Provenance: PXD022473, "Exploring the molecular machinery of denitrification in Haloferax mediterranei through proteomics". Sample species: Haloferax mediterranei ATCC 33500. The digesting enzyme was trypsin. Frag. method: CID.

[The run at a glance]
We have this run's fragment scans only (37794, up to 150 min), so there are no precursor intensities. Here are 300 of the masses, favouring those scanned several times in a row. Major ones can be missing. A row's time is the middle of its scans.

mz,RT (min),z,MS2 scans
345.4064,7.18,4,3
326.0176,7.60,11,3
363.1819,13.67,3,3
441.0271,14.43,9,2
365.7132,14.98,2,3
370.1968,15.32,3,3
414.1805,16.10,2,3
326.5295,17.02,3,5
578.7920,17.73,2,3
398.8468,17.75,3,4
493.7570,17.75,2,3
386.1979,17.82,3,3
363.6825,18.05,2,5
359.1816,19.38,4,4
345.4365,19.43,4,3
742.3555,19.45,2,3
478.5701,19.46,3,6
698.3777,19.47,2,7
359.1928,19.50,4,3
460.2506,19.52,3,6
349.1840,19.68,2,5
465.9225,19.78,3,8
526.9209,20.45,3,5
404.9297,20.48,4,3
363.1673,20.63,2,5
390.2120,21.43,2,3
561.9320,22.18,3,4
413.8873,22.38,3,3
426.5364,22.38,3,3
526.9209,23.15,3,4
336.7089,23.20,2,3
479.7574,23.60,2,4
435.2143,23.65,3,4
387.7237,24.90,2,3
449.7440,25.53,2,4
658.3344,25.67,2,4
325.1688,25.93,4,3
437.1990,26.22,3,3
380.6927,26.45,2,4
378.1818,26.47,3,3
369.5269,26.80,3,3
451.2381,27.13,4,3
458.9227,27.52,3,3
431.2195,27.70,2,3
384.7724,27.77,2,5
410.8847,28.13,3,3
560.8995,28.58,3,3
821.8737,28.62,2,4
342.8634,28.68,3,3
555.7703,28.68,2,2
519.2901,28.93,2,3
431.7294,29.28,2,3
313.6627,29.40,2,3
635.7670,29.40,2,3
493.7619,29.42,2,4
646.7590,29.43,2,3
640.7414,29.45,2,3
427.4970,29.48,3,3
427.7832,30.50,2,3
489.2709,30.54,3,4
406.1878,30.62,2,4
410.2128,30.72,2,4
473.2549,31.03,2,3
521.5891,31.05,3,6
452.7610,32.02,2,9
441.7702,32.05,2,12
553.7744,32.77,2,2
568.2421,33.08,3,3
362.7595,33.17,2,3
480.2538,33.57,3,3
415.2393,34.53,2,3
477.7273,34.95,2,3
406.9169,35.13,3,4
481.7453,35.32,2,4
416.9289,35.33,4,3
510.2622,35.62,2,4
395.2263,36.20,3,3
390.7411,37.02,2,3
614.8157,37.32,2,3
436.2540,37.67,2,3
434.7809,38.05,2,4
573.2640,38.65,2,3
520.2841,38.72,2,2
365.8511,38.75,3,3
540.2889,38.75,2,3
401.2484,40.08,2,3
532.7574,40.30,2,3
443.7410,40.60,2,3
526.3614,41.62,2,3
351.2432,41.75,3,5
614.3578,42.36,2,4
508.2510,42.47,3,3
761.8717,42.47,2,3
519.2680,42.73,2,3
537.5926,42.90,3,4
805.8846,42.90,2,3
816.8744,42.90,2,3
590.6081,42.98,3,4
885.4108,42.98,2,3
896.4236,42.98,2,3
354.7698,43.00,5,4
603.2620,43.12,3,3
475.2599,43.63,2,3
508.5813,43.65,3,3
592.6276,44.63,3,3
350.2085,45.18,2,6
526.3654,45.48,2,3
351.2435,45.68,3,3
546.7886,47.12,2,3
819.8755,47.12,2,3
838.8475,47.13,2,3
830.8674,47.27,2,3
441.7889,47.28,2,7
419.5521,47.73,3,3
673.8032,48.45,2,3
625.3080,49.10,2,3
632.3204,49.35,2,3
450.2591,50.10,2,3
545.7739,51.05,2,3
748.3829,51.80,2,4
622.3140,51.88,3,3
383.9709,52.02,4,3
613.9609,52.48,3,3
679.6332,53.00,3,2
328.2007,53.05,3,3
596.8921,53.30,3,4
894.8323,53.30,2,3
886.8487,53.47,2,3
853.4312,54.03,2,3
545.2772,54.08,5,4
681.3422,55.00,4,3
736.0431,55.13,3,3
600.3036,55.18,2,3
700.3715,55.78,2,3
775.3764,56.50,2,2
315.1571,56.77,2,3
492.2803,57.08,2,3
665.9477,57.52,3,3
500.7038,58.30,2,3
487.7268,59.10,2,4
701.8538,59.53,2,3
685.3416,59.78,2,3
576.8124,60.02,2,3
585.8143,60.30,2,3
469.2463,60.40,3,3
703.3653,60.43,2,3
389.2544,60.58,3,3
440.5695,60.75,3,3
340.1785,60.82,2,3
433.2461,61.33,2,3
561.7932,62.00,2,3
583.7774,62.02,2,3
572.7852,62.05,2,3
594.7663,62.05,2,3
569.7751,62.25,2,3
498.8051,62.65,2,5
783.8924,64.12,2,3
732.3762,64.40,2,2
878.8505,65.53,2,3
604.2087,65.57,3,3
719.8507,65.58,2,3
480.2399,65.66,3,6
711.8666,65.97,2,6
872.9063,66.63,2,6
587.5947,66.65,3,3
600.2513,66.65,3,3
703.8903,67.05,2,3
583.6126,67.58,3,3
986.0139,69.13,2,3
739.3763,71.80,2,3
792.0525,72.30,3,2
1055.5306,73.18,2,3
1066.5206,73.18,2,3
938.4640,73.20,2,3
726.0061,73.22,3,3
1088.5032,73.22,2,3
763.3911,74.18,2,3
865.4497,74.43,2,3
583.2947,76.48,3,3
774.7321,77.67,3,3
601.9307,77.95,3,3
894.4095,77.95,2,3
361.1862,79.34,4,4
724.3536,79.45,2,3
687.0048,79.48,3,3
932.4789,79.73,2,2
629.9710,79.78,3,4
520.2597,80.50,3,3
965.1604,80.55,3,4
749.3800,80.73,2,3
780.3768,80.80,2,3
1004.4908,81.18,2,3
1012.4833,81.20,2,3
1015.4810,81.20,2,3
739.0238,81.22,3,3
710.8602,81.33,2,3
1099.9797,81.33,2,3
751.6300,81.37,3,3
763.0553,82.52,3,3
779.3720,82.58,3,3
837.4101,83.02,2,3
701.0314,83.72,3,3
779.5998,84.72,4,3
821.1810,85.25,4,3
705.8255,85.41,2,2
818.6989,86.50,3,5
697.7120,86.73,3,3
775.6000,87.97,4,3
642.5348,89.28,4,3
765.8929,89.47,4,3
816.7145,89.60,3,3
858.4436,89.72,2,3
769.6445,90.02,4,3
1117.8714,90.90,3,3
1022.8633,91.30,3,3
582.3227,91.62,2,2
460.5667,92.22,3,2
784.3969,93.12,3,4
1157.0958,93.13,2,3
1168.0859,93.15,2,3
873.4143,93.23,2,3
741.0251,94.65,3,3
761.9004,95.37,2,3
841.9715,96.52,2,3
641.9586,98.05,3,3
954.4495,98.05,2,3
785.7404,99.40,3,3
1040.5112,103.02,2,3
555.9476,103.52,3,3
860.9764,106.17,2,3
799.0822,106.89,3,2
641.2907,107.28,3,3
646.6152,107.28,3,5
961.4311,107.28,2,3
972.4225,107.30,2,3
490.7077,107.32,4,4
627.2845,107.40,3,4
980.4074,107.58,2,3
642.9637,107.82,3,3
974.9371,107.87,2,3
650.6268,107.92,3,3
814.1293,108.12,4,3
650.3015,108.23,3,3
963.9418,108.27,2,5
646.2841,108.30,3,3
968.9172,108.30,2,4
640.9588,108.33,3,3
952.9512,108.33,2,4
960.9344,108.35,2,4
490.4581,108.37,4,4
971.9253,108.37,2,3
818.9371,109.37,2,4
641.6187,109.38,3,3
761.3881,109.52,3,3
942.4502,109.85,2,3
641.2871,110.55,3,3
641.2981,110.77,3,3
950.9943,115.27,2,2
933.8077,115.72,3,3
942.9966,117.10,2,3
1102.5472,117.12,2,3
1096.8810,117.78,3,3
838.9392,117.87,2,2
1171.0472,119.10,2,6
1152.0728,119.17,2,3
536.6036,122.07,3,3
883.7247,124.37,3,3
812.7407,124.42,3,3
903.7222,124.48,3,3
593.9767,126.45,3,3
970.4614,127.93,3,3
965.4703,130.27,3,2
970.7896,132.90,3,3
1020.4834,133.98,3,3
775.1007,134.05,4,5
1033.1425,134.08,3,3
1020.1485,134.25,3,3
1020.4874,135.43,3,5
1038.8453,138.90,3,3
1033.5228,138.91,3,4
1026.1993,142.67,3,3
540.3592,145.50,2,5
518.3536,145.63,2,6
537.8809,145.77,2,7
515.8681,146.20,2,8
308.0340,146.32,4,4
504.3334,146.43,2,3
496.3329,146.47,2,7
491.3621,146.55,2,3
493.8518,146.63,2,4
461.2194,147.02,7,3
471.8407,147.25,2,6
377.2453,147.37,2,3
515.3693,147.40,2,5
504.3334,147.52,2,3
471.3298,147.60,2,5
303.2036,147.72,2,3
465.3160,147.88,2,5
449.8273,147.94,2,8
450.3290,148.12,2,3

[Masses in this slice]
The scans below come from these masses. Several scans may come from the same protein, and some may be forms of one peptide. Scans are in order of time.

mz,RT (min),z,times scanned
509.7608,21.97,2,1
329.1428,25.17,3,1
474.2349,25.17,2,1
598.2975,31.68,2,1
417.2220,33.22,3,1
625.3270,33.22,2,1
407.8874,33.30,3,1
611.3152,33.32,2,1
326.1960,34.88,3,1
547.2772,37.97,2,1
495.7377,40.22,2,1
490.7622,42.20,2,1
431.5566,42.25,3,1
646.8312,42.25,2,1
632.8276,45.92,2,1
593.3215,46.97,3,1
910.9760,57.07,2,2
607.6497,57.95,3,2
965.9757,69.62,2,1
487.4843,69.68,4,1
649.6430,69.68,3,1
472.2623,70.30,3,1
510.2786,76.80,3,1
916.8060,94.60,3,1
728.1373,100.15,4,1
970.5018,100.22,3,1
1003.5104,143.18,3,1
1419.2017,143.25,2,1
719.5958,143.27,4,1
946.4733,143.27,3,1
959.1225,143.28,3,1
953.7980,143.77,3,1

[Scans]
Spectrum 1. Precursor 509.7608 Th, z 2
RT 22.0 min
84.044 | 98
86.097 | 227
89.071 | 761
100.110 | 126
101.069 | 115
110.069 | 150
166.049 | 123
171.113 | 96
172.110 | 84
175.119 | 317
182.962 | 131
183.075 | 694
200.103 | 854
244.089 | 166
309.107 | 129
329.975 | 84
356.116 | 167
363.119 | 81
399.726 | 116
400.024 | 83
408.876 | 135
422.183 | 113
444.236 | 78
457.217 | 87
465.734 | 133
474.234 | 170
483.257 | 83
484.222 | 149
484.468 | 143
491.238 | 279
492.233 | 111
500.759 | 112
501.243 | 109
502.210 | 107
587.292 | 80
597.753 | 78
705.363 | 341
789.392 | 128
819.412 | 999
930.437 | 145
Interpretation: AQNTINMAR (99%)
Fragment annotation: 175.119 -> y1, 491.238 -> y4, 705.363 -> y6, 819.412 -> y7, 474.234 -> y8 2+, 200.103 -> b2, 587.292 -> y5-NH3, 930.437 -> y8-NH3, 465.734 -> y8-NH3 2+, 183.075 -> b2-NH3, 172.110 -> a2, 500.759 -> prec-H2O 2+, 501.243 -> prec-NH3 2+, 84.044 -> Imm-Q-NH3, 86.097 -> Imm-L/I, 101.069 -> Imm-Q

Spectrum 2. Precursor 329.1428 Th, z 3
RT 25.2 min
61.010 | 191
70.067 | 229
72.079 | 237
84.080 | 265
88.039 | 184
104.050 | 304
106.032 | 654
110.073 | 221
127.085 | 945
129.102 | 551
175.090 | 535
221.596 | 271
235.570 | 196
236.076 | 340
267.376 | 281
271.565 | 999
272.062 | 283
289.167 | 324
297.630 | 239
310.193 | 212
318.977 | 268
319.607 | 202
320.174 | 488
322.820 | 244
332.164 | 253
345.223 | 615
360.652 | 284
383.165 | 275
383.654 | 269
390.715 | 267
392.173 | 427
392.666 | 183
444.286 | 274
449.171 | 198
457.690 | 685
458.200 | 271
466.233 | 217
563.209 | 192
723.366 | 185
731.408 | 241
Interpretation: AMEGDVAVR with a calcium ion in place of two protons (+37.947 Da); the site is not settled (90%)
Fragment annotation: 345.223 -> y3, 444.286 -> y4, 392.173 -> y7 2+, 457.690 -> y8 2+, 383.165 -> y7-H2O 2+, 383.654 -> y7-NH3 2+, 449.171 -> y8-NH3 2+, 175.090 -> a2, 72.079 -> Imm-V, 88.039 -> Imm-D

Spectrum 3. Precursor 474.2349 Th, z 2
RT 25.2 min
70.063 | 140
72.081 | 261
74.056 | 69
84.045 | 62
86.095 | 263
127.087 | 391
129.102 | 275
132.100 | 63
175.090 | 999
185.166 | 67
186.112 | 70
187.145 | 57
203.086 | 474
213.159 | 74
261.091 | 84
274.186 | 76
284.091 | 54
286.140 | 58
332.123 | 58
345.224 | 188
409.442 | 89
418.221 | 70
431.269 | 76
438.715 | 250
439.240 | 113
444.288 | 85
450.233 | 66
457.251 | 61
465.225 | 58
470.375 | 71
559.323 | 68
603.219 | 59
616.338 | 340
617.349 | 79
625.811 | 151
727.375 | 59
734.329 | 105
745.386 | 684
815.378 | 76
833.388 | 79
Compared with scan 2, this peptide measures about 37.95 Da lighter. The peaks in common include scan 2's y3 and y4. Moved by the same mass, divided by the ion's charge: scan 2's y8 2+ to 438.715.
Interpretation: AMEGDVAVR (99%)
Fragment annotation: 274.186 -> y2, 345.224 -> y3, 444.288 -> y4, 559.323 -> y5, 616.338 -> y6, 745.386 -> y7, 438.715 -> y8 2+, 203.086 -> b2, 332.123 -> b3, 727.375 -> y7-H2O, 175.090 -> a2, 465.225 -> prec-H2O 2+, 261.091 -> int(ME), 286.140 -> int(DVA), 72.081 -> Imm-V, 84.045 -> Imm-E-H2O

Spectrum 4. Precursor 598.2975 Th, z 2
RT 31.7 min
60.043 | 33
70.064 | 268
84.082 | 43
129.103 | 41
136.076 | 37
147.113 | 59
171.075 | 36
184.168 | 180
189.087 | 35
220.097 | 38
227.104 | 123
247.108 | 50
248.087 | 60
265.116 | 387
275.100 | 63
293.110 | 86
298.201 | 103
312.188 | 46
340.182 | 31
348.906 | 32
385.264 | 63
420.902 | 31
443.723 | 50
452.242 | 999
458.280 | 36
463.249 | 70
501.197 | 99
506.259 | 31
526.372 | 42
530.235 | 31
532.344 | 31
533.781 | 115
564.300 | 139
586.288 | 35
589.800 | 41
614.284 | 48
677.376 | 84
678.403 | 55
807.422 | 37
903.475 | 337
Interpretation: EYPEITTQSK (99%)
Fragment annotation: 147.113 -> y1, 463.249 -> y4, 564.300 -> y5, 677.376 -> y6, 903.475 -> y8, 452.242 -> y8 2+, 533.781 -> y9 2+, 293.110 -> b2, 129.103 -> y1-H2O, 443.723 -> y8-NH3 2+, 275.100 -> b2-H2O, 501.197 -> b4-H2O, 614.284 -> b5-H2O, 265.116 -> a2, 227.104 -> int(PE), 60.043 -> Imm-S, 70.064 -> Imm-P, 84.082 -> Imm-K-NH3, 136.076 -> Imm-Y

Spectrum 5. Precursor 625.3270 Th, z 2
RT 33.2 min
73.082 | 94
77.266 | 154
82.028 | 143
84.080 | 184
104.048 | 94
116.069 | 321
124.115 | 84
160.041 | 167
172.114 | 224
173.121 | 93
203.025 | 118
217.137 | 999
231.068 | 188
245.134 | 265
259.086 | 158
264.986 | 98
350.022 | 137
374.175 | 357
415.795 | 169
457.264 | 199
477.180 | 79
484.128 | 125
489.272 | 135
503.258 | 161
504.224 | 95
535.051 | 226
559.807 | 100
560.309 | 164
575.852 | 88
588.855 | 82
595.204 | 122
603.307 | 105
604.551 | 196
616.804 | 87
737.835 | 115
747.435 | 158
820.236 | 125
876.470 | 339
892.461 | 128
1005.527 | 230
Interpretation: MLEEIETTKR (90%)
Fragment annotation: 747.435 -> y6, 876.470 -> y7, 1005.527 -> y8, 503.258 -> y8 2+, 559.807 -> y9 2+, 245.134 -> b2, 374.175 -> b3, 217.137 -> a2, 616.804 -> prec-NH3 2+, 84.080 -> Imm-K-NH3

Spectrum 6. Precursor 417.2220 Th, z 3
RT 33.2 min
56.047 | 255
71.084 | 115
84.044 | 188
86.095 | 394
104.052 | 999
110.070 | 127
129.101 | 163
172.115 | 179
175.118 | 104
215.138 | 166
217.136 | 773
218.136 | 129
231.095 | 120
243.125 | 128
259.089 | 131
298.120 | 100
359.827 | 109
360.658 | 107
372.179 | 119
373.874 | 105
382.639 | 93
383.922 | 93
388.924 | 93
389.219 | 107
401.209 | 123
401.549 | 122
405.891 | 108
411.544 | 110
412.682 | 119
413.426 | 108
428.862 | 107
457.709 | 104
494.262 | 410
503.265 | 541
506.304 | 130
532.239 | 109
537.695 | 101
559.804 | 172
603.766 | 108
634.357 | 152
Interpretation: MLEEIETTKR (90%)
Fragment annotation: 175.118 -> y1, 634.357 -> y5, 503.265 -> y8 2+, 559.804 -> y9 2+, 494.262 -> y8-H2O 2+, 217.136 -> a2, 411.544 -> prec-NH3 3+, 372.179 -> int(LEE), 84.044 -> Imm-E-H2O, 86.095 -> Imm-L/I, 104.052 -> Imm-M

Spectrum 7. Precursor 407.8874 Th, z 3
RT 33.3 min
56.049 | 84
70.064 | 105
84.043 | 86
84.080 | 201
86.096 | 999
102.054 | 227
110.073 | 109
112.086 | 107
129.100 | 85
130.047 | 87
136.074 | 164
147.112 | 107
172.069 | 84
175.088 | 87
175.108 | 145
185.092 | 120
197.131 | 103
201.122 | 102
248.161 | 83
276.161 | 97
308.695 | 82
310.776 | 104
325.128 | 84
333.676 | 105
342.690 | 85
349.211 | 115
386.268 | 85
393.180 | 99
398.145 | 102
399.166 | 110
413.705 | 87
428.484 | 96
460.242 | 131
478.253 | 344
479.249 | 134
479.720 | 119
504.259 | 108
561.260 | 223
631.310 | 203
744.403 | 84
Interpretation: KMLEEIETTK (99%)
Fragment annotation: 147.112 -> y1, 248.161 -> y2, 349.211 -> y3, 175.108 -> y3 2+, 478.253 -> y4, 631.310 -> b5, 744.403 -> b6, 460.242 -> y4-H2O, 84.080 -> Imm-K-NH3, 86.096 -> Imm-L/I, 102.054 -> Imm-E

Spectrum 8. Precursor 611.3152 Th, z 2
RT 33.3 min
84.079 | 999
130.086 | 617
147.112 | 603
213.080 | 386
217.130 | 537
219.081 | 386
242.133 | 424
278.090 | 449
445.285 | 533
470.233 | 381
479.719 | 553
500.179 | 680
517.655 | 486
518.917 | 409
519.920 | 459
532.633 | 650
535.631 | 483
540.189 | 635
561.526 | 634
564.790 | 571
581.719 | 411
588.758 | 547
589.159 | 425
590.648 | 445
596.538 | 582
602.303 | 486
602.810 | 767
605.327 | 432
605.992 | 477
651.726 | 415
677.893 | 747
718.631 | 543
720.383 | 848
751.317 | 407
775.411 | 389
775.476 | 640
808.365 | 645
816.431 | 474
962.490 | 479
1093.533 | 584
Interpretation: KMLEEIETTK (90%)
Fragment annotation: 147.112 -> y1, 720.383 -> y6, 962.490 -> y8, 1093.533 -> y9, 130.086 -> y1-NH3, 242.133 -> b2-H2O, 602.810 -> prec-NH3 2+

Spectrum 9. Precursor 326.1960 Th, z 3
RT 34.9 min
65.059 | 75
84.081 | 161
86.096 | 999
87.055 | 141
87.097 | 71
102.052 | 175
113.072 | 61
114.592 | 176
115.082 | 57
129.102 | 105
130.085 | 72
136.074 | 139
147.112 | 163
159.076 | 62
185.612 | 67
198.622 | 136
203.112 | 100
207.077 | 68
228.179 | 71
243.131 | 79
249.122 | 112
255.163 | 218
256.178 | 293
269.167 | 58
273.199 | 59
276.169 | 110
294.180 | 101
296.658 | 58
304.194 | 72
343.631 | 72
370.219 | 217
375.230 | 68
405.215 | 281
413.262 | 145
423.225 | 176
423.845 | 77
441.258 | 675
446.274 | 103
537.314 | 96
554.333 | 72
Interpretation: RVNALEFK (90%)
Fragment annotation: 147.112 -> y1, 294.180 -> y2, 423.225 -> y3, 256.178 -> b2, 370.219 -> b3, 185.612 -> b3 2+, 441.258 -> b4, 554.333 -> b5, 129.102 -> y1-H2O, 130.085 -> y1-NH3, 276.169 -> y2-H2O, 405.215 -> y3-H2O, 203.112 -> y3-H2O 2+, 537.314 -> b5-NH3, 228.179 -> a2, 413.262 -> a4, 84.081 -> Imm-K-NH3, 86.096 -> Imm-L/I, 87.055 -> Imm-N

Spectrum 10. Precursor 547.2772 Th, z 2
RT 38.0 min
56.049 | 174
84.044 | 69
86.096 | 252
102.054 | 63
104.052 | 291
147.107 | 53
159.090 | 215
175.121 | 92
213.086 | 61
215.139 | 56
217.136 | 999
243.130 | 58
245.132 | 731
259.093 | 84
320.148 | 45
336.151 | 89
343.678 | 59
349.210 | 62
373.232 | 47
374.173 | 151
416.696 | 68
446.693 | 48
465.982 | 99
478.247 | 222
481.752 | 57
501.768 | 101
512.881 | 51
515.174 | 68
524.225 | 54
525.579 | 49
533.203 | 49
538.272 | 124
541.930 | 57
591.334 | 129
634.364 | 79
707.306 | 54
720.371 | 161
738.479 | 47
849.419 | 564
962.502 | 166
Against scan 5, the neutral mass is about 156.10 Da lighter. Shared peaks include that scan's b2 and b3. Moved by the same mass, divided by the ion's charge: that scan's y6 to 591.334 (y5 here), y7 to 720.371 (y6 here), y8 to 849.419 (y7 here), y9 2+ to 481.752 (y8 2+ here).
Interpretation: MLEEIETTK (99%)
Fragment annotation: 349.210 -> y3, 478.247 -> y4, 591.334 -> y5, 720.371 -> y6, 849.419 -> y7, 962.502 -> y8, 481.752 -> y8 2+, 245.132 -> b2, 374.173 -> b3, 416.696 -> y7-NH3 2+, 217.136 -> a2, 538.272 -> prec-H2O 2+, 259.093 -> int(EE), 84.044 -> Imm-E-H2O, 86.096 -> Imm-L/I, 102.054 -> Imm-E, 104.052 -> Imm-M

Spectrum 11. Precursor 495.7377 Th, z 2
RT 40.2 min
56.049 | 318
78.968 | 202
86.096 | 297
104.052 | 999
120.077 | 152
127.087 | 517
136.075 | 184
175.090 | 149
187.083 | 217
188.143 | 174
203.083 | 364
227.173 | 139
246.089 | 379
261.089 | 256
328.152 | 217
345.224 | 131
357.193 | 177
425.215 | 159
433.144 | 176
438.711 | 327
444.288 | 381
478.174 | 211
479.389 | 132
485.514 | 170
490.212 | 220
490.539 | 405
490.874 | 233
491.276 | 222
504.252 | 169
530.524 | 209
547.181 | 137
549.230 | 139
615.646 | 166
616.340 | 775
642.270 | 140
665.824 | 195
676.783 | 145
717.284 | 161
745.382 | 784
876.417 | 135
Against scan 3, this peptide measures about 43.01 Da heavier. The peaks in common include scan 3's y3, y4, y6, y7 and y8 2+. Moved by the same mass: scan 3's b2 to 246.089.
Interpretation: (+43.01)-AMEGDVAVR (85%)
Fragment annotation: 345.224 -> y3, 444.288 -> y4, 616.340 -> y6, 745.382 -> y7, 876.417 -> y8, 438.711 -> y8 2+, 246.089 -> b2, 547.181 -> b5, 717.284 -> b7, 104.052 -> Imm-M

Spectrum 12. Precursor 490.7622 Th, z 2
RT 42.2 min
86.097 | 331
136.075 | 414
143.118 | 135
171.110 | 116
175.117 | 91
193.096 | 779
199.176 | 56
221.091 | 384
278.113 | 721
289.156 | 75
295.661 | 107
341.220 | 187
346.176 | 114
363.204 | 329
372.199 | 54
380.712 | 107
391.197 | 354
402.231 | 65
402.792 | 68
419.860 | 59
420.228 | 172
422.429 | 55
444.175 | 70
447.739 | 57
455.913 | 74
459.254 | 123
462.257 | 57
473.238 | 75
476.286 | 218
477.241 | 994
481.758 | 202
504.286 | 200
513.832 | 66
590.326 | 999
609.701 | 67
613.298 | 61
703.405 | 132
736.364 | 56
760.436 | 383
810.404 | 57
Interpretation: GYGLLGSSAR (99%)
Fragment annotation: 175.117 -> y1, 420.228 -> y4, 477.241 -> y5, 590.326 -> y6, 295.661 -> y6 2+, 703.405 -> y7, 760.436 -> y8, 380.712 -> y8 2+, 462.257 -> y9 2+, 221.091 -> b2, 278.113 -> b3, 391.197 -> b4, 504.286 -> b5, 372.199 -> y8-NH3 2+, 193.096 -> a2, 363.204 -> a4, 476.286 -> a5, 481.758 -> prec-H2O 2+, 341.220 -> int(GLLG), 86.097 -> Imm-L/I, 136.075 -> Imm-Y

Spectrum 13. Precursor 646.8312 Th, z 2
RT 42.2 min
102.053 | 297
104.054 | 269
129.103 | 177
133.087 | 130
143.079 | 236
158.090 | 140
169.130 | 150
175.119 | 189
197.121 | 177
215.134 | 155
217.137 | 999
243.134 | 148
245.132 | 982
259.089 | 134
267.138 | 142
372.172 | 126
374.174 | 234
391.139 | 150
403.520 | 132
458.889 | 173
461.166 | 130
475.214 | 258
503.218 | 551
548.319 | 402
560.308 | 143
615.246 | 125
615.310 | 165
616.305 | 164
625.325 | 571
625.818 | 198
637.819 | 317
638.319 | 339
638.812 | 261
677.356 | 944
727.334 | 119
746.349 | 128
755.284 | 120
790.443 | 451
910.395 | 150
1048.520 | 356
Against scan 5, the neutral mass is about 43.01 Da heavier. Shared peaks include scan 5's b2 and b3. Moved by the same mass: scan 5's y6 to 790.443, y8 to 1048.520.
Interpretation: MLEEIETTK(+43.01)R (90%)
Fragment annotation: 175.119 -> y1, 548.319 -> y4, 677.356 -> y5, 790.443 -> y6, 1048.520 -> y8, 245.132 -> b2, 374.174 -> b3, 503.218 -> b4, 616.305 -> b5, 158.090 -> y1-NH3, 727.334 -> b6-H2O, 217.137 -> a2, 637.819 -> prec-H2O 2+, 638.319 -> prec-NH3 2+, 243.134 -> int(LE), 104.054 -> Imm-M

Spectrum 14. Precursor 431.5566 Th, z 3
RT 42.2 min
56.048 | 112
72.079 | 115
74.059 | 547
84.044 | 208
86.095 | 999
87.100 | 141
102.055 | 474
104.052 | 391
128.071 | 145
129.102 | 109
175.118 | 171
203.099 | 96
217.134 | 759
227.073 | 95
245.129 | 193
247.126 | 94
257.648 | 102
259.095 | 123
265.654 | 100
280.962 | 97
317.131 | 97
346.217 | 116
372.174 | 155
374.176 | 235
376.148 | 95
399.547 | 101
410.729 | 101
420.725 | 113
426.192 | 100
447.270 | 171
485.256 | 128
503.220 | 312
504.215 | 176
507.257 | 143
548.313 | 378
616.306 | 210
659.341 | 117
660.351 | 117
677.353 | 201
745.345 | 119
Same neutral mass as scan 13, in a different charge state and at about the same time. Shared peaks include scan 13's b2, b3, b4, b5, y1, y4 and y5.
Interpretation: MLEEIETTK(+43.01)R (90%)
Fragment annotation: 175.118 -> y1, 346.217 -> y2, 447.270 -> y3, 548.313 -> y4, 677.353 -> y5, 245.129 -> b2, 374.176 -> b3, 503.220 -> b4, 616.306 -> b5, 745.345 -> b6, 265.654 -> y4-H2O 2+, 659.341 -> y5-H2O, 217.134 -> a2, 259.095 -> int(EE), 372.174 -> int(LEE), 74.059 -> Imm-T, 84.044 -> Imm-E-H2O, 86.095 -> Imm-L/I, 102.055 -> Imm-E, 104.052 -> Imm-M, 87.100 -> Imm-L/I isotope

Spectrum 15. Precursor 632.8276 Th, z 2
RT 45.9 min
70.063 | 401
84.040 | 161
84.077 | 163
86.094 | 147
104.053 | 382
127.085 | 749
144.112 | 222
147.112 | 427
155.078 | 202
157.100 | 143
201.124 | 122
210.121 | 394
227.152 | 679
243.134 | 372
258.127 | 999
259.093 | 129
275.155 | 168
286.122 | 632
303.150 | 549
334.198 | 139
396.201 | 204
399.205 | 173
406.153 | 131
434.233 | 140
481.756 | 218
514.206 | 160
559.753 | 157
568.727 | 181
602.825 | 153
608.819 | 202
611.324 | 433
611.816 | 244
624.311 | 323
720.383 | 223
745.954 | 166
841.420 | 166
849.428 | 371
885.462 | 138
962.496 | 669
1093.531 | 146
Relative to scan 8, this peptide measures about 43.02 Da heavier. The peaks in common include that scan's y1, y6, y8 and y9.
Interpretation: K(+43.01)MLEEIETTK (85%)
Fragment annotation: 147.112 -> y1, 720.383 -> y6, 849.428 -> y7, 962.496 -> y8, 481.756 -> y8 2+, 1093.531 -> y9, 303.150 -> b2, 286.122 -> b2-NH3, 399.205 -> b3-NH3, 144.112 -> a1, 275.155 -> a2, 624.311 -> prec-NH3 2+, 86.094 -> Imm-L/I, 104.053 -> Imm-M

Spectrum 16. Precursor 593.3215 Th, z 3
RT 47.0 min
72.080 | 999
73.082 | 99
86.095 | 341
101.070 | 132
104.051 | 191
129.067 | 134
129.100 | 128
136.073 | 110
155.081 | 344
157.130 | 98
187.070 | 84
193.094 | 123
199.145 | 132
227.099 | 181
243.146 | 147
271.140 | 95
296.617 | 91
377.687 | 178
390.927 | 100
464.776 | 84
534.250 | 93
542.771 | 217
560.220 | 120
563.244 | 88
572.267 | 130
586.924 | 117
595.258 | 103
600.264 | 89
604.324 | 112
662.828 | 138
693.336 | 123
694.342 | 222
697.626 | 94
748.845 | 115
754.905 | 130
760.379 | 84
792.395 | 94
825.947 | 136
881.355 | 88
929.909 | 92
Interpretation: GAAAALKEYPEITTQSK (60%)
Fragment annotation: 129.067 -> b2, 271.140 -> b4, 542.771 -> b11-NH3 2+, 101.070 -> a2, 243.146 -> a4, 86.095 -> Imm-L/I, 136.073 -> Imm-Y

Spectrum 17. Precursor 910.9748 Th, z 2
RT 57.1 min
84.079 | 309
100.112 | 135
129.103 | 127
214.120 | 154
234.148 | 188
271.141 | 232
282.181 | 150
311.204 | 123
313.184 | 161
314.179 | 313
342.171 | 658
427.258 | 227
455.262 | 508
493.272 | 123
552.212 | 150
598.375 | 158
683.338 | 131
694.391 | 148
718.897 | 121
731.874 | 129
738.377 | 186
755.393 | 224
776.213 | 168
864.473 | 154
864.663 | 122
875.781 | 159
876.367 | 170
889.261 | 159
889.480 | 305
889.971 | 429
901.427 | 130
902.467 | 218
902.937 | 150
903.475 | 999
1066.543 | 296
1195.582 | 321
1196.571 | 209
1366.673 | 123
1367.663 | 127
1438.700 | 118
Interpretation: GAAAALK(+43.01)EYPEITTQSK (40%)
Fragment annotation: 234.148 -> y2, 903.475 -> y8, 1066.543 -> y9, 1195.582 -> y10, 1366.673 -> y11, 271.141 -> b4, 342.171 -> b5, 455.262 -> b6, 755.393 -> b8, 129.103 -> y1-H2O, 731.874 -> y12-NH3 2+, 738.377 -> b8-NH3, 901.427 -> b9-NH3, 902.467 -> prec-NH3 2+, 214.120 -> int(AAA)

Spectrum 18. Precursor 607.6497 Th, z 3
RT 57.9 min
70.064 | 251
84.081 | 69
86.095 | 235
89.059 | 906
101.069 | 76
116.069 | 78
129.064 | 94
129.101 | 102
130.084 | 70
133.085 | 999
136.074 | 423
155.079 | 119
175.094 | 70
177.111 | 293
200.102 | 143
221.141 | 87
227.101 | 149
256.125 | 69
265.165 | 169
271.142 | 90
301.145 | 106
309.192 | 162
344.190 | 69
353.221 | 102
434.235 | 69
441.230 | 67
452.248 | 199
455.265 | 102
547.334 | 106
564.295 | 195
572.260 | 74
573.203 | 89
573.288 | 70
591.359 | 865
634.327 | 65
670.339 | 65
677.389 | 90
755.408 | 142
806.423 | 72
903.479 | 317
Relative to scan 4, the neutral mass is about 625.35 Da heavier. Shared peaks include scan 4's y5, y6, y8 and y8 2+.
Interpretation: GAAAALK(+43.01)EYPEITTQSK (90%)
Fragment annotation: 564.295 -> y5, 677.389 -> y6, 806.423 -> y7, 903.479 -> y8, 452.248 -> y8 2+, 129.064 -> b2, 200.102 -> b3, 271.142 -> b4, 455.265 -> b6, 755.408 -> b8, 129.101 -> y1-H2O, 344.190 -> y3-H2O, 670.339 -> int(PEITTQ), 70.064 -> Imm-P, 84.081 -> Imm-K-NH3, 86.095 -> Imm-L/I, 136.074 -> Imm-Y

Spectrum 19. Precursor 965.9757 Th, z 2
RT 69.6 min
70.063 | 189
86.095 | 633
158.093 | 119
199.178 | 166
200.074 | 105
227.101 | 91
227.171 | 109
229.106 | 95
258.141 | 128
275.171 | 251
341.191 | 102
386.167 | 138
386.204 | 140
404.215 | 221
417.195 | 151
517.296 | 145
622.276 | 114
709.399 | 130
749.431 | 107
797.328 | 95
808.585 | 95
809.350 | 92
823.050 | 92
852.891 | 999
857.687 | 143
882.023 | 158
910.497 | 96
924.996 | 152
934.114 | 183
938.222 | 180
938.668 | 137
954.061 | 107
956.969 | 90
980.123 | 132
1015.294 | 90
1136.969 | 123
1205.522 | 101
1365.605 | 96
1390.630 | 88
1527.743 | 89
Interpretation: LLPELYENQEYIEQK and a sodium ion in place of a proton (+21.982 Da), position not fixed by the fragments (40%)
Fragment annotation: 275.171 -> y2, 404.215 -> y3, 517.296 -> y4, 1365.605 -> y10, 852.891 -> y13 2+, 1527.743 -> b12, 258.141 -> y2-NH3, 386.204 -> y3-H2O, 199.178 -> a2, 956.969 -> prec-H2O 2+, 227.101 -> int(PE), 70.063 -> Imm-P, 86.095 -> Imm-L/I

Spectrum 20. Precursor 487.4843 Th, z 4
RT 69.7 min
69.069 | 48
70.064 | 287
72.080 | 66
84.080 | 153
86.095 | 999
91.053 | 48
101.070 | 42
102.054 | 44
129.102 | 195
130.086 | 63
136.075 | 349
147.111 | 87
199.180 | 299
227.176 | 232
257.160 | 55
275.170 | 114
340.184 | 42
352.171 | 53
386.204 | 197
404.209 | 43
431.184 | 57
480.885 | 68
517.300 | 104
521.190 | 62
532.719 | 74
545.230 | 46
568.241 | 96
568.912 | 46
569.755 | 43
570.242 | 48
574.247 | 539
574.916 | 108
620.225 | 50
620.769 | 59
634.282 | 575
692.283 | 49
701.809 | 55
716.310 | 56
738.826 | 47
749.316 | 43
Interpretation: LLPELYENQEYIEQK with a potassium ion in place of a proton (+37.956 Da); the site is not settled (40%)
Fragment annotation: 147.111 -> y1, 275.170 -> y2, 404.209 -> y3, 517.300 -> y4, 545.230 -> y8 2+, 227.176 -> b2, 129.102 -> y1-H2O, 130.086 -> y1-NH3, 257.160 -> y2-H2O, 386.204 -> y3-H2O, 738.826 -> y11-H2O 2+, 199.180 -> a2, 340.184 -> int(LPE), 70.064 -> Imm-P, 84.080 -> Imm-K-NH3, 86.095 -> Imm-L/I, 101.070 -> Imm-Q, 102.054 -> Imm-E, 136.075 -> Imm-Y

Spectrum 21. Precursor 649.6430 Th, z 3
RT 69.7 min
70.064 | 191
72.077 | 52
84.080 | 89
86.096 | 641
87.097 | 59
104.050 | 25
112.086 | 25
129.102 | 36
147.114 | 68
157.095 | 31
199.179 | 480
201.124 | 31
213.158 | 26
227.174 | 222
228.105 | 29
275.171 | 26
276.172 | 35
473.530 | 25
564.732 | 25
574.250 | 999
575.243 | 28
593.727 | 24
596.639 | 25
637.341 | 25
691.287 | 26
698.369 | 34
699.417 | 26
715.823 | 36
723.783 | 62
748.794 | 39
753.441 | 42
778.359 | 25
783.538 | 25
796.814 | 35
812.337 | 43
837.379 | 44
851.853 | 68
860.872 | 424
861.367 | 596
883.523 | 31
Interpretation: LLPELYENQEYIEQK with a calcium ion in place of two protons (+37.947 Da) (unlocalised) (40%)
Fragment annotation: 147.114 -> y1, 275.171 -> y2, 691.287 -> y10 2+, 812.337 -> y12 2+, 860.872 -> y13 2+, 574.250 -> y13 3+, 227.174 -> b2, 129.102 -> y1-H2O, 851.853 -> y13-H2O 2+, 199.179 -> a2, 70.064 -> Imm-P, 84.080 -> Imm-K-NH3, 86.096 -> Imm-L/I, 861.367 -> y13 2+ isotope

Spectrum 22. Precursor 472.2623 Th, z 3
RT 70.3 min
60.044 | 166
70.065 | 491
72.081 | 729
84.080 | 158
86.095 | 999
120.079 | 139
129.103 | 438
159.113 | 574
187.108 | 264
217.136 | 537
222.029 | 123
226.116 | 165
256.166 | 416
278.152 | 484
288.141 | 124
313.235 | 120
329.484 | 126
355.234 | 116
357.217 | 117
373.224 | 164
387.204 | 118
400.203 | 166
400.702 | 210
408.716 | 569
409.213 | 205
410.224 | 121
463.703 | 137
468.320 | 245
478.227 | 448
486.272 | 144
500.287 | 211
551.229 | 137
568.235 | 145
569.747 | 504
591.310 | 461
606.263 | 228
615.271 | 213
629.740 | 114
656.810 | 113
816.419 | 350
Interpretation: IMGVVVPQIESSR (75%)
Fragment annotation: 478.227 -> y4, 591.310 -> y5, 816.419 -> y7, 408.716 -> y7 2+, 500.287 -> b5, 400.203 -> y7-NH3 2+, 217.136 -> a2, 256.166 -> int(GVV), 355.234 -> int(GVVV), 387.204 -> int(MGVV), 60.044 -> Imm-S, 70.065 -> Imm-P, 72.081 -> Imm-V, 86.095 -> Imm-L/I

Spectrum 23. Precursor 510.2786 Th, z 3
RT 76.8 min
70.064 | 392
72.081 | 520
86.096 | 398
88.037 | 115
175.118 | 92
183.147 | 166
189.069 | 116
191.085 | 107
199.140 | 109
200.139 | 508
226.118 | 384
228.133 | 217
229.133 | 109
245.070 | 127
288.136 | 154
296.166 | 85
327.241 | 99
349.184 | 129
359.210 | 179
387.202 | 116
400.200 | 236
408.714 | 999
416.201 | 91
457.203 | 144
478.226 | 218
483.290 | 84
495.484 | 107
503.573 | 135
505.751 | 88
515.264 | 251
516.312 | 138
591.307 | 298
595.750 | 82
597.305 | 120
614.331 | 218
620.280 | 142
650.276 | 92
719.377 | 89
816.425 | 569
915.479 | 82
Interpretation: NIMGVVVPQIESSR (99%)
Fragment annotation: 175.118 -> y1, 349.184 -> y3, 478.226 -> y4, 591.307 -> y5, 719.377 -> y6, 816.425 -> y7, 408.714 -> y7 2+, 915.479 -> y8, 228.133 -> b2, 416.201 -> b4, 515.264 -> b5, 614.331 -> b6, 400.200 -> y7-NH3 2+, 597.305 -> b6-NH3, 200.139 -> a2, 189.069 -> int(MG), 226.118 -> int(PQ), 288.136 -> int(MGV), 70.064 -> Imm-P, 72.081 -> Imm-V, 86.096 -> Imm-L/I

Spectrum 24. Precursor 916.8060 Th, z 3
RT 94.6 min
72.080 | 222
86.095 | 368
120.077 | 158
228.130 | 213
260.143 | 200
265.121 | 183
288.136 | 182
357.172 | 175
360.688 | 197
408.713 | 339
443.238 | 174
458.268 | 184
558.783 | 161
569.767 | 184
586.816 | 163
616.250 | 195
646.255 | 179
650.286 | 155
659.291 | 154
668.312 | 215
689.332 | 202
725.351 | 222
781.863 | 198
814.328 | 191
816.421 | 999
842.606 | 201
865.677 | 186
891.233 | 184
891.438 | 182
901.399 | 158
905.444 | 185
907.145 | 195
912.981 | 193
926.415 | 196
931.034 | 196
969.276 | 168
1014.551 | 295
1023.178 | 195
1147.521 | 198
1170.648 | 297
Interpretation: (+43.01)-EYPEITTQSKNIMGVVVPQIESSR (20%); alternatively EYPEITTQSK(+43.01)NIMGVVVPQIESSR (15%)
Fragment annotation, taking the likeliest candidate: 816.421 -> y7, 408.713 -> y7 2+, 1014.551 -> y9, 1170.648 -> y11, 659.291 -> b11-NH3 2+, 288.136 -> int(MGV), 72.080 -> Imm-V, 86.095 -> Imm-L/I

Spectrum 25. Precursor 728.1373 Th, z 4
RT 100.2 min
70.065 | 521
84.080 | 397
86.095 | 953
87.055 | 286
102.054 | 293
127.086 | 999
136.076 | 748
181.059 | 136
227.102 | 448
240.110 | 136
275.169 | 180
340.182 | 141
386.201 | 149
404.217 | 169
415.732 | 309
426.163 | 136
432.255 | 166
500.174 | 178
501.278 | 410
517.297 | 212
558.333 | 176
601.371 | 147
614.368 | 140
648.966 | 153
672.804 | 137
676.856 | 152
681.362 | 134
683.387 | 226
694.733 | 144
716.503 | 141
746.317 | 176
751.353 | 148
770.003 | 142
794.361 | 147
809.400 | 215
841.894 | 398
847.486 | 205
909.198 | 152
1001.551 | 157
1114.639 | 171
Interpretation: RVNALEFK(+43.01)LLPELYENQEYIEQK (40%)
Fragment annotation: 275.169 -> y2, 404.217 -> y3, 517.297 -> y4, 809.400 -> y6, 841.894 -> y13 2+, 683.387 -> b6, 415.732 -> b7 2+, 1001.551 -> b8, 501.278 -> b8 2+, 1114.639 -> b9, 614.368 -> b10 2+, 386.201 -> y3-H2O, 227.102 -> int(PE), 70.065 -> Imm-P, 84.080 -> Imm-K-NH3, 86.095 -> Imm-L/I, 87.055 -> Imm-N, 102.054 -> Imm-E, 136.076 -> Imm-Y

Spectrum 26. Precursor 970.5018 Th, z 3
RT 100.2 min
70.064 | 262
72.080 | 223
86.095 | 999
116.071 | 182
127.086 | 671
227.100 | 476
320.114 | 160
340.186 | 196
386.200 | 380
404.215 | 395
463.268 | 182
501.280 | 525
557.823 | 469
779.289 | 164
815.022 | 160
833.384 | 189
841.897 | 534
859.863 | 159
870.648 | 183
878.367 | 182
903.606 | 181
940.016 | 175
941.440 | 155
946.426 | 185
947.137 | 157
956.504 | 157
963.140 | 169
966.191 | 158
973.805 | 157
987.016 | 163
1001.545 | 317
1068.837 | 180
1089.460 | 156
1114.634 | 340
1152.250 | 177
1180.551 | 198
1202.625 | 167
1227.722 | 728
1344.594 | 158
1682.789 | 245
Interpretation: RVNALEFK(+43.01)LLPELYENQEYIEQK (30%)
Fragment annotation: 404.215 -> y3, 1180.551 -> y9, 1682.789 -> y13, 841.897 -> y13 2+, 1001.545 -> b8, 501.280 -> b8 2+, 1114.634 -> b9, 557.823 -> b9 2+, 1227.722 -> b10, 987.016 -> b16 2+, 386.200 -> y3-H2O, 833.384 -> y13-NH3 2+, 227.100 -> int(PE), 340.186 -> int(LPE), 70.064 -> Imm-P, 72.080 -> Imm-V, 86.095 -> Imm-L/I

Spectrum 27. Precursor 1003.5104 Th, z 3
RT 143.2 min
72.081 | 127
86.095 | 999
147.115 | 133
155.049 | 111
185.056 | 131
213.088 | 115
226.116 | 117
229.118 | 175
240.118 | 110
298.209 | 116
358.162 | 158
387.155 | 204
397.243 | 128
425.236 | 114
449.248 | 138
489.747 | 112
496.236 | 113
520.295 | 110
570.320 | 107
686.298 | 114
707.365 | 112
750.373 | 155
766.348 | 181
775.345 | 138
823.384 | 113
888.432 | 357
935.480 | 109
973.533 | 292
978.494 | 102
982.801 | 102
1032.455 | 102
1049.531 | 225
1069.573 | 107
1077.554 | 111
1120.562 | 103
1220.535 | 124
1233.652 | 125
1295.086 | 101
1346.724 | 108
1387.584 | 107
Interpretation: IDEAADAYEELLESIILAAEVETAMK(+43.01)K (85%)
Fragment annotation: 147.115 -> y1, 449.248 -> y3, 520.295 -> y4, 750.373 -> y6, 425.236 -> y7 2+, 978.494 -> y8, 489.747 -> y8 2+, 1049.531 -> y9, 1120.562 -> y10, 1233.652 -> y11, 1346.724 -> y12, 229.118 -> b2, 358.162 -> b3, 686.298 -> b7, 1220.535 -> b11, 72.081 -> Imm-V, 86.095 -> Imm-L/I

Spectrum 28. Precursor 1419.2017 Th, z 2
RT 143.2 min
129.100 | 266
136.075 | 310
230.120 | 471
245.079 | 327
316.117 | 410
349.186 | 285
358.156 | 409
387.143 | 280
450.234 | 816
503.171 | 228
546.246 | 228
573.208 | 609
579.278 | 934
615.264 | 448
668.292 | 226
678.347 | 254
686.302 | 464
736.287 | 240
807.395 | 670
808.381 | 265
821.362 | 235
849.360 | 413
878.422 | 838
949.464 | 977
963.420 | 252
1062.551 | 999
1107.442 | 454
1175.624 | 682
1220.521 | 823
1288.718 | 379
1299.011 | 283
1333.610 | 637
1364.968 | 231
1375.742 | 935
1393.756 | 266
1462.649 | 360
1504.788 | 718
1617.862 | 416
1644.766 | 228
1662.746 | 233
Compared with scan 27, this peptide measures about 171.12 Da lighter. Shared peaks include scan 27's b3, b7 and b11. Shifted by that mass: that scan's y9 to 878.422 (y8 here), y11 to 1062.551 (y10 here), y12 to 1175.624 (y11 here).
Interpretation: IDEAADAYEELLESIILAAEVETAMK (99%)
Fragment annotation: 349.186 -> y3, 450.234 -> y4, 579.278 -> y5, 678.347 -> y6, 807.395 -> y7, 878.422 -> y8, 949.464 -> y9, 1062.551 -> y10, 1175.624 -> y11, 1288.718 -> y12, 1375.742 -> y13, 1504.788 -> y14, 1617.862 -> y15, 358.156 -> b3, 615.264 -> b6, 686.302 -> b7, 849.360 -> b8, 1107.442 -> b10, 1220.521 -> b11, 1333.610 -> b12, 1462.649 -> b13, 1662.746 -> b15, 129.100 -> y1-H2O, 668.292 -> b7-H2O, 1644.766 -> b15-H2O, 821.362 -> a8, 136.075 -> Imm-Y

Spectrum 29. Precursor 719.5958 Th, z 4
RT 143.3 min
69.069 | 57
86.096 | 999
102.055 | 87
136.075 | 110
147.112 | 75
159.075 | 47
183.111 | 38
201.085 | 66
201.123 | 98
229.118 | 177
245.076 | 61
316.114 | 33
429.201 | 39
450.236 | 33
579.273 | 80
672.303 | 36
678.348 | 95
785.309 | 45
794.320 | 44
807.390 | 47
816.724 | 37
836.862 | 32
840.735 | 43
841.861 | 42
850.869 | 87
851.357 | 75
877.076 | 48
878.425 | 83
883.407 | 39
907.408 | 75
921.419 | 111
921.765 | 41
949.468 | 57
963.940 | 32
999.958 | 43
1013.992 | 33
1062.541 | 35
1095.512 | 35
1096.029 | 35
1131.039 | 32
Against scan 28, this peptide measures about 37.97 Da heavier. Shared peaks include scan 28's y4, y5, y6, y7, y8, y9 and y10.
Interpretation: IDEAADAYEELLESIILAAEVETAMK, carrying a calcium ion in place of two protons (+37.947 Da) at an undetermined site (90%)
Fragment annotation: 147.112 -> y1, 450.236 -> y4, 579.273 -> y5, 678.348 -> y6, 807.390 -> y7, 878.425 -> y8, 949.468 -> y9, 1062.541 -> y10, 1013.992 -> y18 2+, 1095.512 -> y19 2+, 1131.039 -> y20 2+, 229.118 -> b2, 429.201 -> b4, 201.123 -> a2, 201.085 -> int(EA), 245.076 -> int(DE), 316.114 -> int(DEA), 86.096 -> Imm-L/I, 102.055 -> Imm-E, 136.075 -> Imm-Y

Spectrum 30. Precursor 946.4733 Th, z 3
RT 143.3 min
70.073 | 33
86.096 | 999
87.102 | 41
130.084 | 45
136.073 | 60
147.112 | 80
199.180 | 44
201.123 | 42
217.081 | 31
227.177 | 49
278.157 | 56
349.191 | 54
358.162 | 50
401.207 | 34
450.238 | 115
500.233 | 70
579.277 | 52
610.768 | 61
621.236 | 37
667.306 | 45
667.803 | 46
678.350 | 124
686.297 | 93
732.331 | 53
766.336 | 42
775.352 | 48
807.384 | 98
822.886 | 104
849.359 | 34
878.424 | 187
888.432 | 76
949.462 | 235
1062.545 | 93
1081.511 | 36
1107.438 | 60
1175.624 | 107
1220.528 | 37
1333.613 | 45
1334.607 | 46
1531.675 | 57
Same neutral mass as scan 28, at another charge and at about the same time. Recurring here: scan 28's y4, y5, y6, y7, y8, y9, y10 and y11.
Interpretation: IDEAADAYEELLESIILAAEVETAMK (99%)
Fragment annotation: 147.112 -> y1, 278.157 -> y2, 349.191 -> y3, 450.238 -> y4, 579.277 -> y5, 678.350 -> y6, 807.384 -> y7, 878.424 -> y8, 949.462 -> y9, 1062.545 -> y10, 1175.624 -> y11, 358.162 -> b3, 500.233 -> b5, 686.297 -> b7, 849.359 -> b8, 1107.438 -> b10, 1220.528 -> b11, 1333.613 -> b12, 130.084 -> y1-NH3, 1531.675 -> b14-H2O, 201.123 -> a2, 217.081 -> int(ES), 86.096 -> Imm-L/I, 136.073 -> Imm-Y, 1334.607 -> b12 isotope

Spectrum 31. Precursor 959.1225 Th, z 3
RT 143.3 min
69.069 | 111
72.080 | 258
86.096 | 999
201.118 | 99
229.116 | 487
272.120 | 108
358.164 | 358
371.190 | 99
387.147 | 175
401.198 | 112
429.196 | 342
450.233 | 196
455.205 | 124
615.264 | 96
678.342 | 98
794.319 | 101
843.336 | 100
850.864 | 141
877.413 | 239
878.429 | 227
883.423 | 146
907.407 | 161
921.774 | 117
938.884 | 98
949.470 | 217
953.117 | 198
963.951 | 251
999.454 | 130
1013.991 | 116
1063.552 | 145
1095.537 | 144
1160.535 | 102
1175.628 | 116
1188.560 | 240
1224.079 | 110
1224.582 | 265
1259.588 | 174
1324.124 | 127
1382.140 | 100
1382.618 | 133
Interpretation: IDEAADAYEELLESIILAAEVETAMK with a calcium ion in place of two protons (+37.947 Da); the site is not settled (40%)
Fragment annotation: 450.233 -> y4, 678.342 -> y6, 878.429 -> y8, 949.470 -> y9, 1175.628 -> y11, 1013.991 -> y18 2+, 1095.537 -> y19 2+, 1188.560 -> y21 2+, 1224.079 -> y22 2+, 1259.588 -> y23 2+, 1324.124 -> y24 2+, 229.116 -> b2, 358.164 -> b3, 429.196 -> b4, 615.264 -> b6, 953.117 -> prec-H2O 3+, 371.190 -> int(AAEV), 387.147 -> int(DEAA), 72.080 -> Imm-V, 86.096 -> Imm-L/I, 1224.582 -> y22 2+ isotope

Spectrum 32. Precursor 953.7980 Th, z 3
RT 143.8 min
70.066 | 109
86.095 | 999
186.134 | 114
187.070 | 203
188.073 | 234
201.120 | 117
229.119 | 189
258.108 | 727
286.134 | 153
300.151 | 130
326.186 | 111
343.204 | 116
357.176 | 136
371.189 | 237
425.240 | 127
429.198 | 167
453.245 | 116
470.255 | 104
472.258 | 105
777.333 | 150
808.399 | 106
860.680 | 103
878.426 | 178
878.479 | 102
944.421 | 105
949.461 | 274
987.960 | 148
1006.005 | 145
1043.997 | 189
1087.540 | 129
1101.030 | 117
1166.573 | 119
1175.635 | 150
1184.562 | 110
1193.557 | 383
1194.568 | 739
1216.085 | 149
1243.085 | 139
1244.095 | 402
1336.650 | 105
Interpretation: IDEAADAYEELLESIILAAEVETAMK with a sodium ion in place of a proton (+21.982 Da); the site is not settled (40%)
Fragment annotation: 878.426 -> y8, 949.461 -> y9, 1175.635 -> y11, 1006.005 -> y18 2+, 1087.540 -> y19 2+, 1216.085 -> y22 2+, 229.119 -> b2, 429.198 -> b4, 1243.085 -> y23-NH3 2+, 201.120 -> a2, 258.108 -> int(AAD), 300.151 -> int(AEV), 371.189 -> int(AAEV), 86.095 -> Imm-L/I

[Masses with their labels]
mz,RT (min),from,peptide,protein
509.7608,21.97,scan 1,AQNTINMAR,atpD
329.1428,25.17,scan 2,AMEGDVAVR with a calcium ion in place of two protons (+37.947 Da); the site is not settled,atpD
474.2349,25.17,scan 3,AMEGDVAVR,atpD
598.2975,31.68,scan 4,EYPEITTQSK,atpD
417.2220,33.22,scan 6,MLEEIETTKR,atpD
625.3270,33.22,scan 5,MLEEIETTKR,atpD
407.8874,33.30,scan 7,KMLEEIETTK,atpD
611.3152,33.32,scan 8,KMLEEIETTK,atpD
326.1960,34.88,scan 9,RVNALEFK,atpD
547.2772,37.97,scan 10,MLEEIETTK,atpD
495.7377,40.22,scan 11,(+43.01)-AMEGDVAVR,atpD
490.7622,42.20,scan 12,GYGLLGSSAR,atpD
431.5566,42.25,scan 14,MLEEIETTK(+43.01)R,atpD
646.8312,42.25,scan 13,MLEEIETTK(+43.01)R,atpD
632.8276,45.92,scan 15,K(+43.01)MLEEIETTK,atpD
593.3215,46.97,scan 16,GAAAALKEYPEITTQSK (uncertain),"atpD, if the peptide is right"
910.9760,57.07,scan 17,GAAAALK(+43.01)EYPEITTQSK (only a guess),"atpD, if the peptide is right"
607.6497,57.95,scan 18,GAAAALK(+43.01)EYPEITTQSK,atpD
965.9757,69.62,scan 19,"LLPELYENQEYIEQK, carrying a sodium ion in place of a proton (+21.982 Da) at an undetermined site (only a guess)","atpD, if the peptide is right"
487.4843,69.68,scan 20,"LLPELYENQEYIEQK plus a potassium ion in place of a proton (+37.956 Da), site not determined (only a guess)","atpD, if the peptide is right"
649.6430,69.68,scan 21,"LLPELYENQEYIEQK and a calcium ion in place of two protons (+37.947 Da), position not fixed by the fragments (only a guess)","atpD, if the peptide is right"
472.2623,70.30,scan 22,IMGVVVPQIESSR (uncertain),"atpD, if the peptide is right"
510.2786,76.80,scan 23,NIMGVVVPQIESSR,atpD
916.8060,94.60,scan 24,(+43.01)-EYPEITTQSKNIMGVVVPQIESSR (only a guess),"atpD, if the peptide is right"
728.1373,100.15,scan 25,RVNALEFK(+43.01)LLPELYENQEYIEQK (only a guess),"atpD, if the peptide is right"
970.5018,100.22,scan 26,RVNALEFK(+43.01)LLPELYENQEYIEQK (only a guess),"atpD, if the peptide is right"
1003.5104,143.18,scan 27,IDEAADAYEELLESIILAAEVETAMK(+43.01)K,atpD
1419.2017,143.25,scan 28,IDEAADAYEELLESIILAAEVETAMK,atpD
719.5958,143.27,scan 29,IDEAADAYEELLESIILAAEVETAMK + a calcium ion in place of two protons (+37.947 Da) (site open),atpD
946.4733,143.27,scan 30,IDEAADAYEELLESIILAAEVETAMK,atpD
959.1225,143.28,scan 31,IDEAADAYEELLESIILAAEVETAMK with a calcium ion in place of two protons (+37.947 Da); the site is not settled (only a guess),"atpD, if the peptide is right"
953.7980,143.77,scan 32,IDEAADAYEELLESIILAAEVETAMK with a sodium ion in place of a proton (+21.982 Da); the site is not settled (only a guess),"atpD, if the peptide is right"

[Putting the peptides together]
- Scans 1, 2, 3, 4, 5, 6, 7, 8, 9, 10, 11, 12, 13, 14, 15, 18, 23, 27, 28, 29 and 30: 12 peptides of A-type ATP synthase subunit D (atpD, I3R1D4). These scans cover residues 61-109 and 118-172 of its 228 residues. Scans 16, 17, 19, 20, 21, 22, 24, 25, 26, 31 and 32 may belong here too.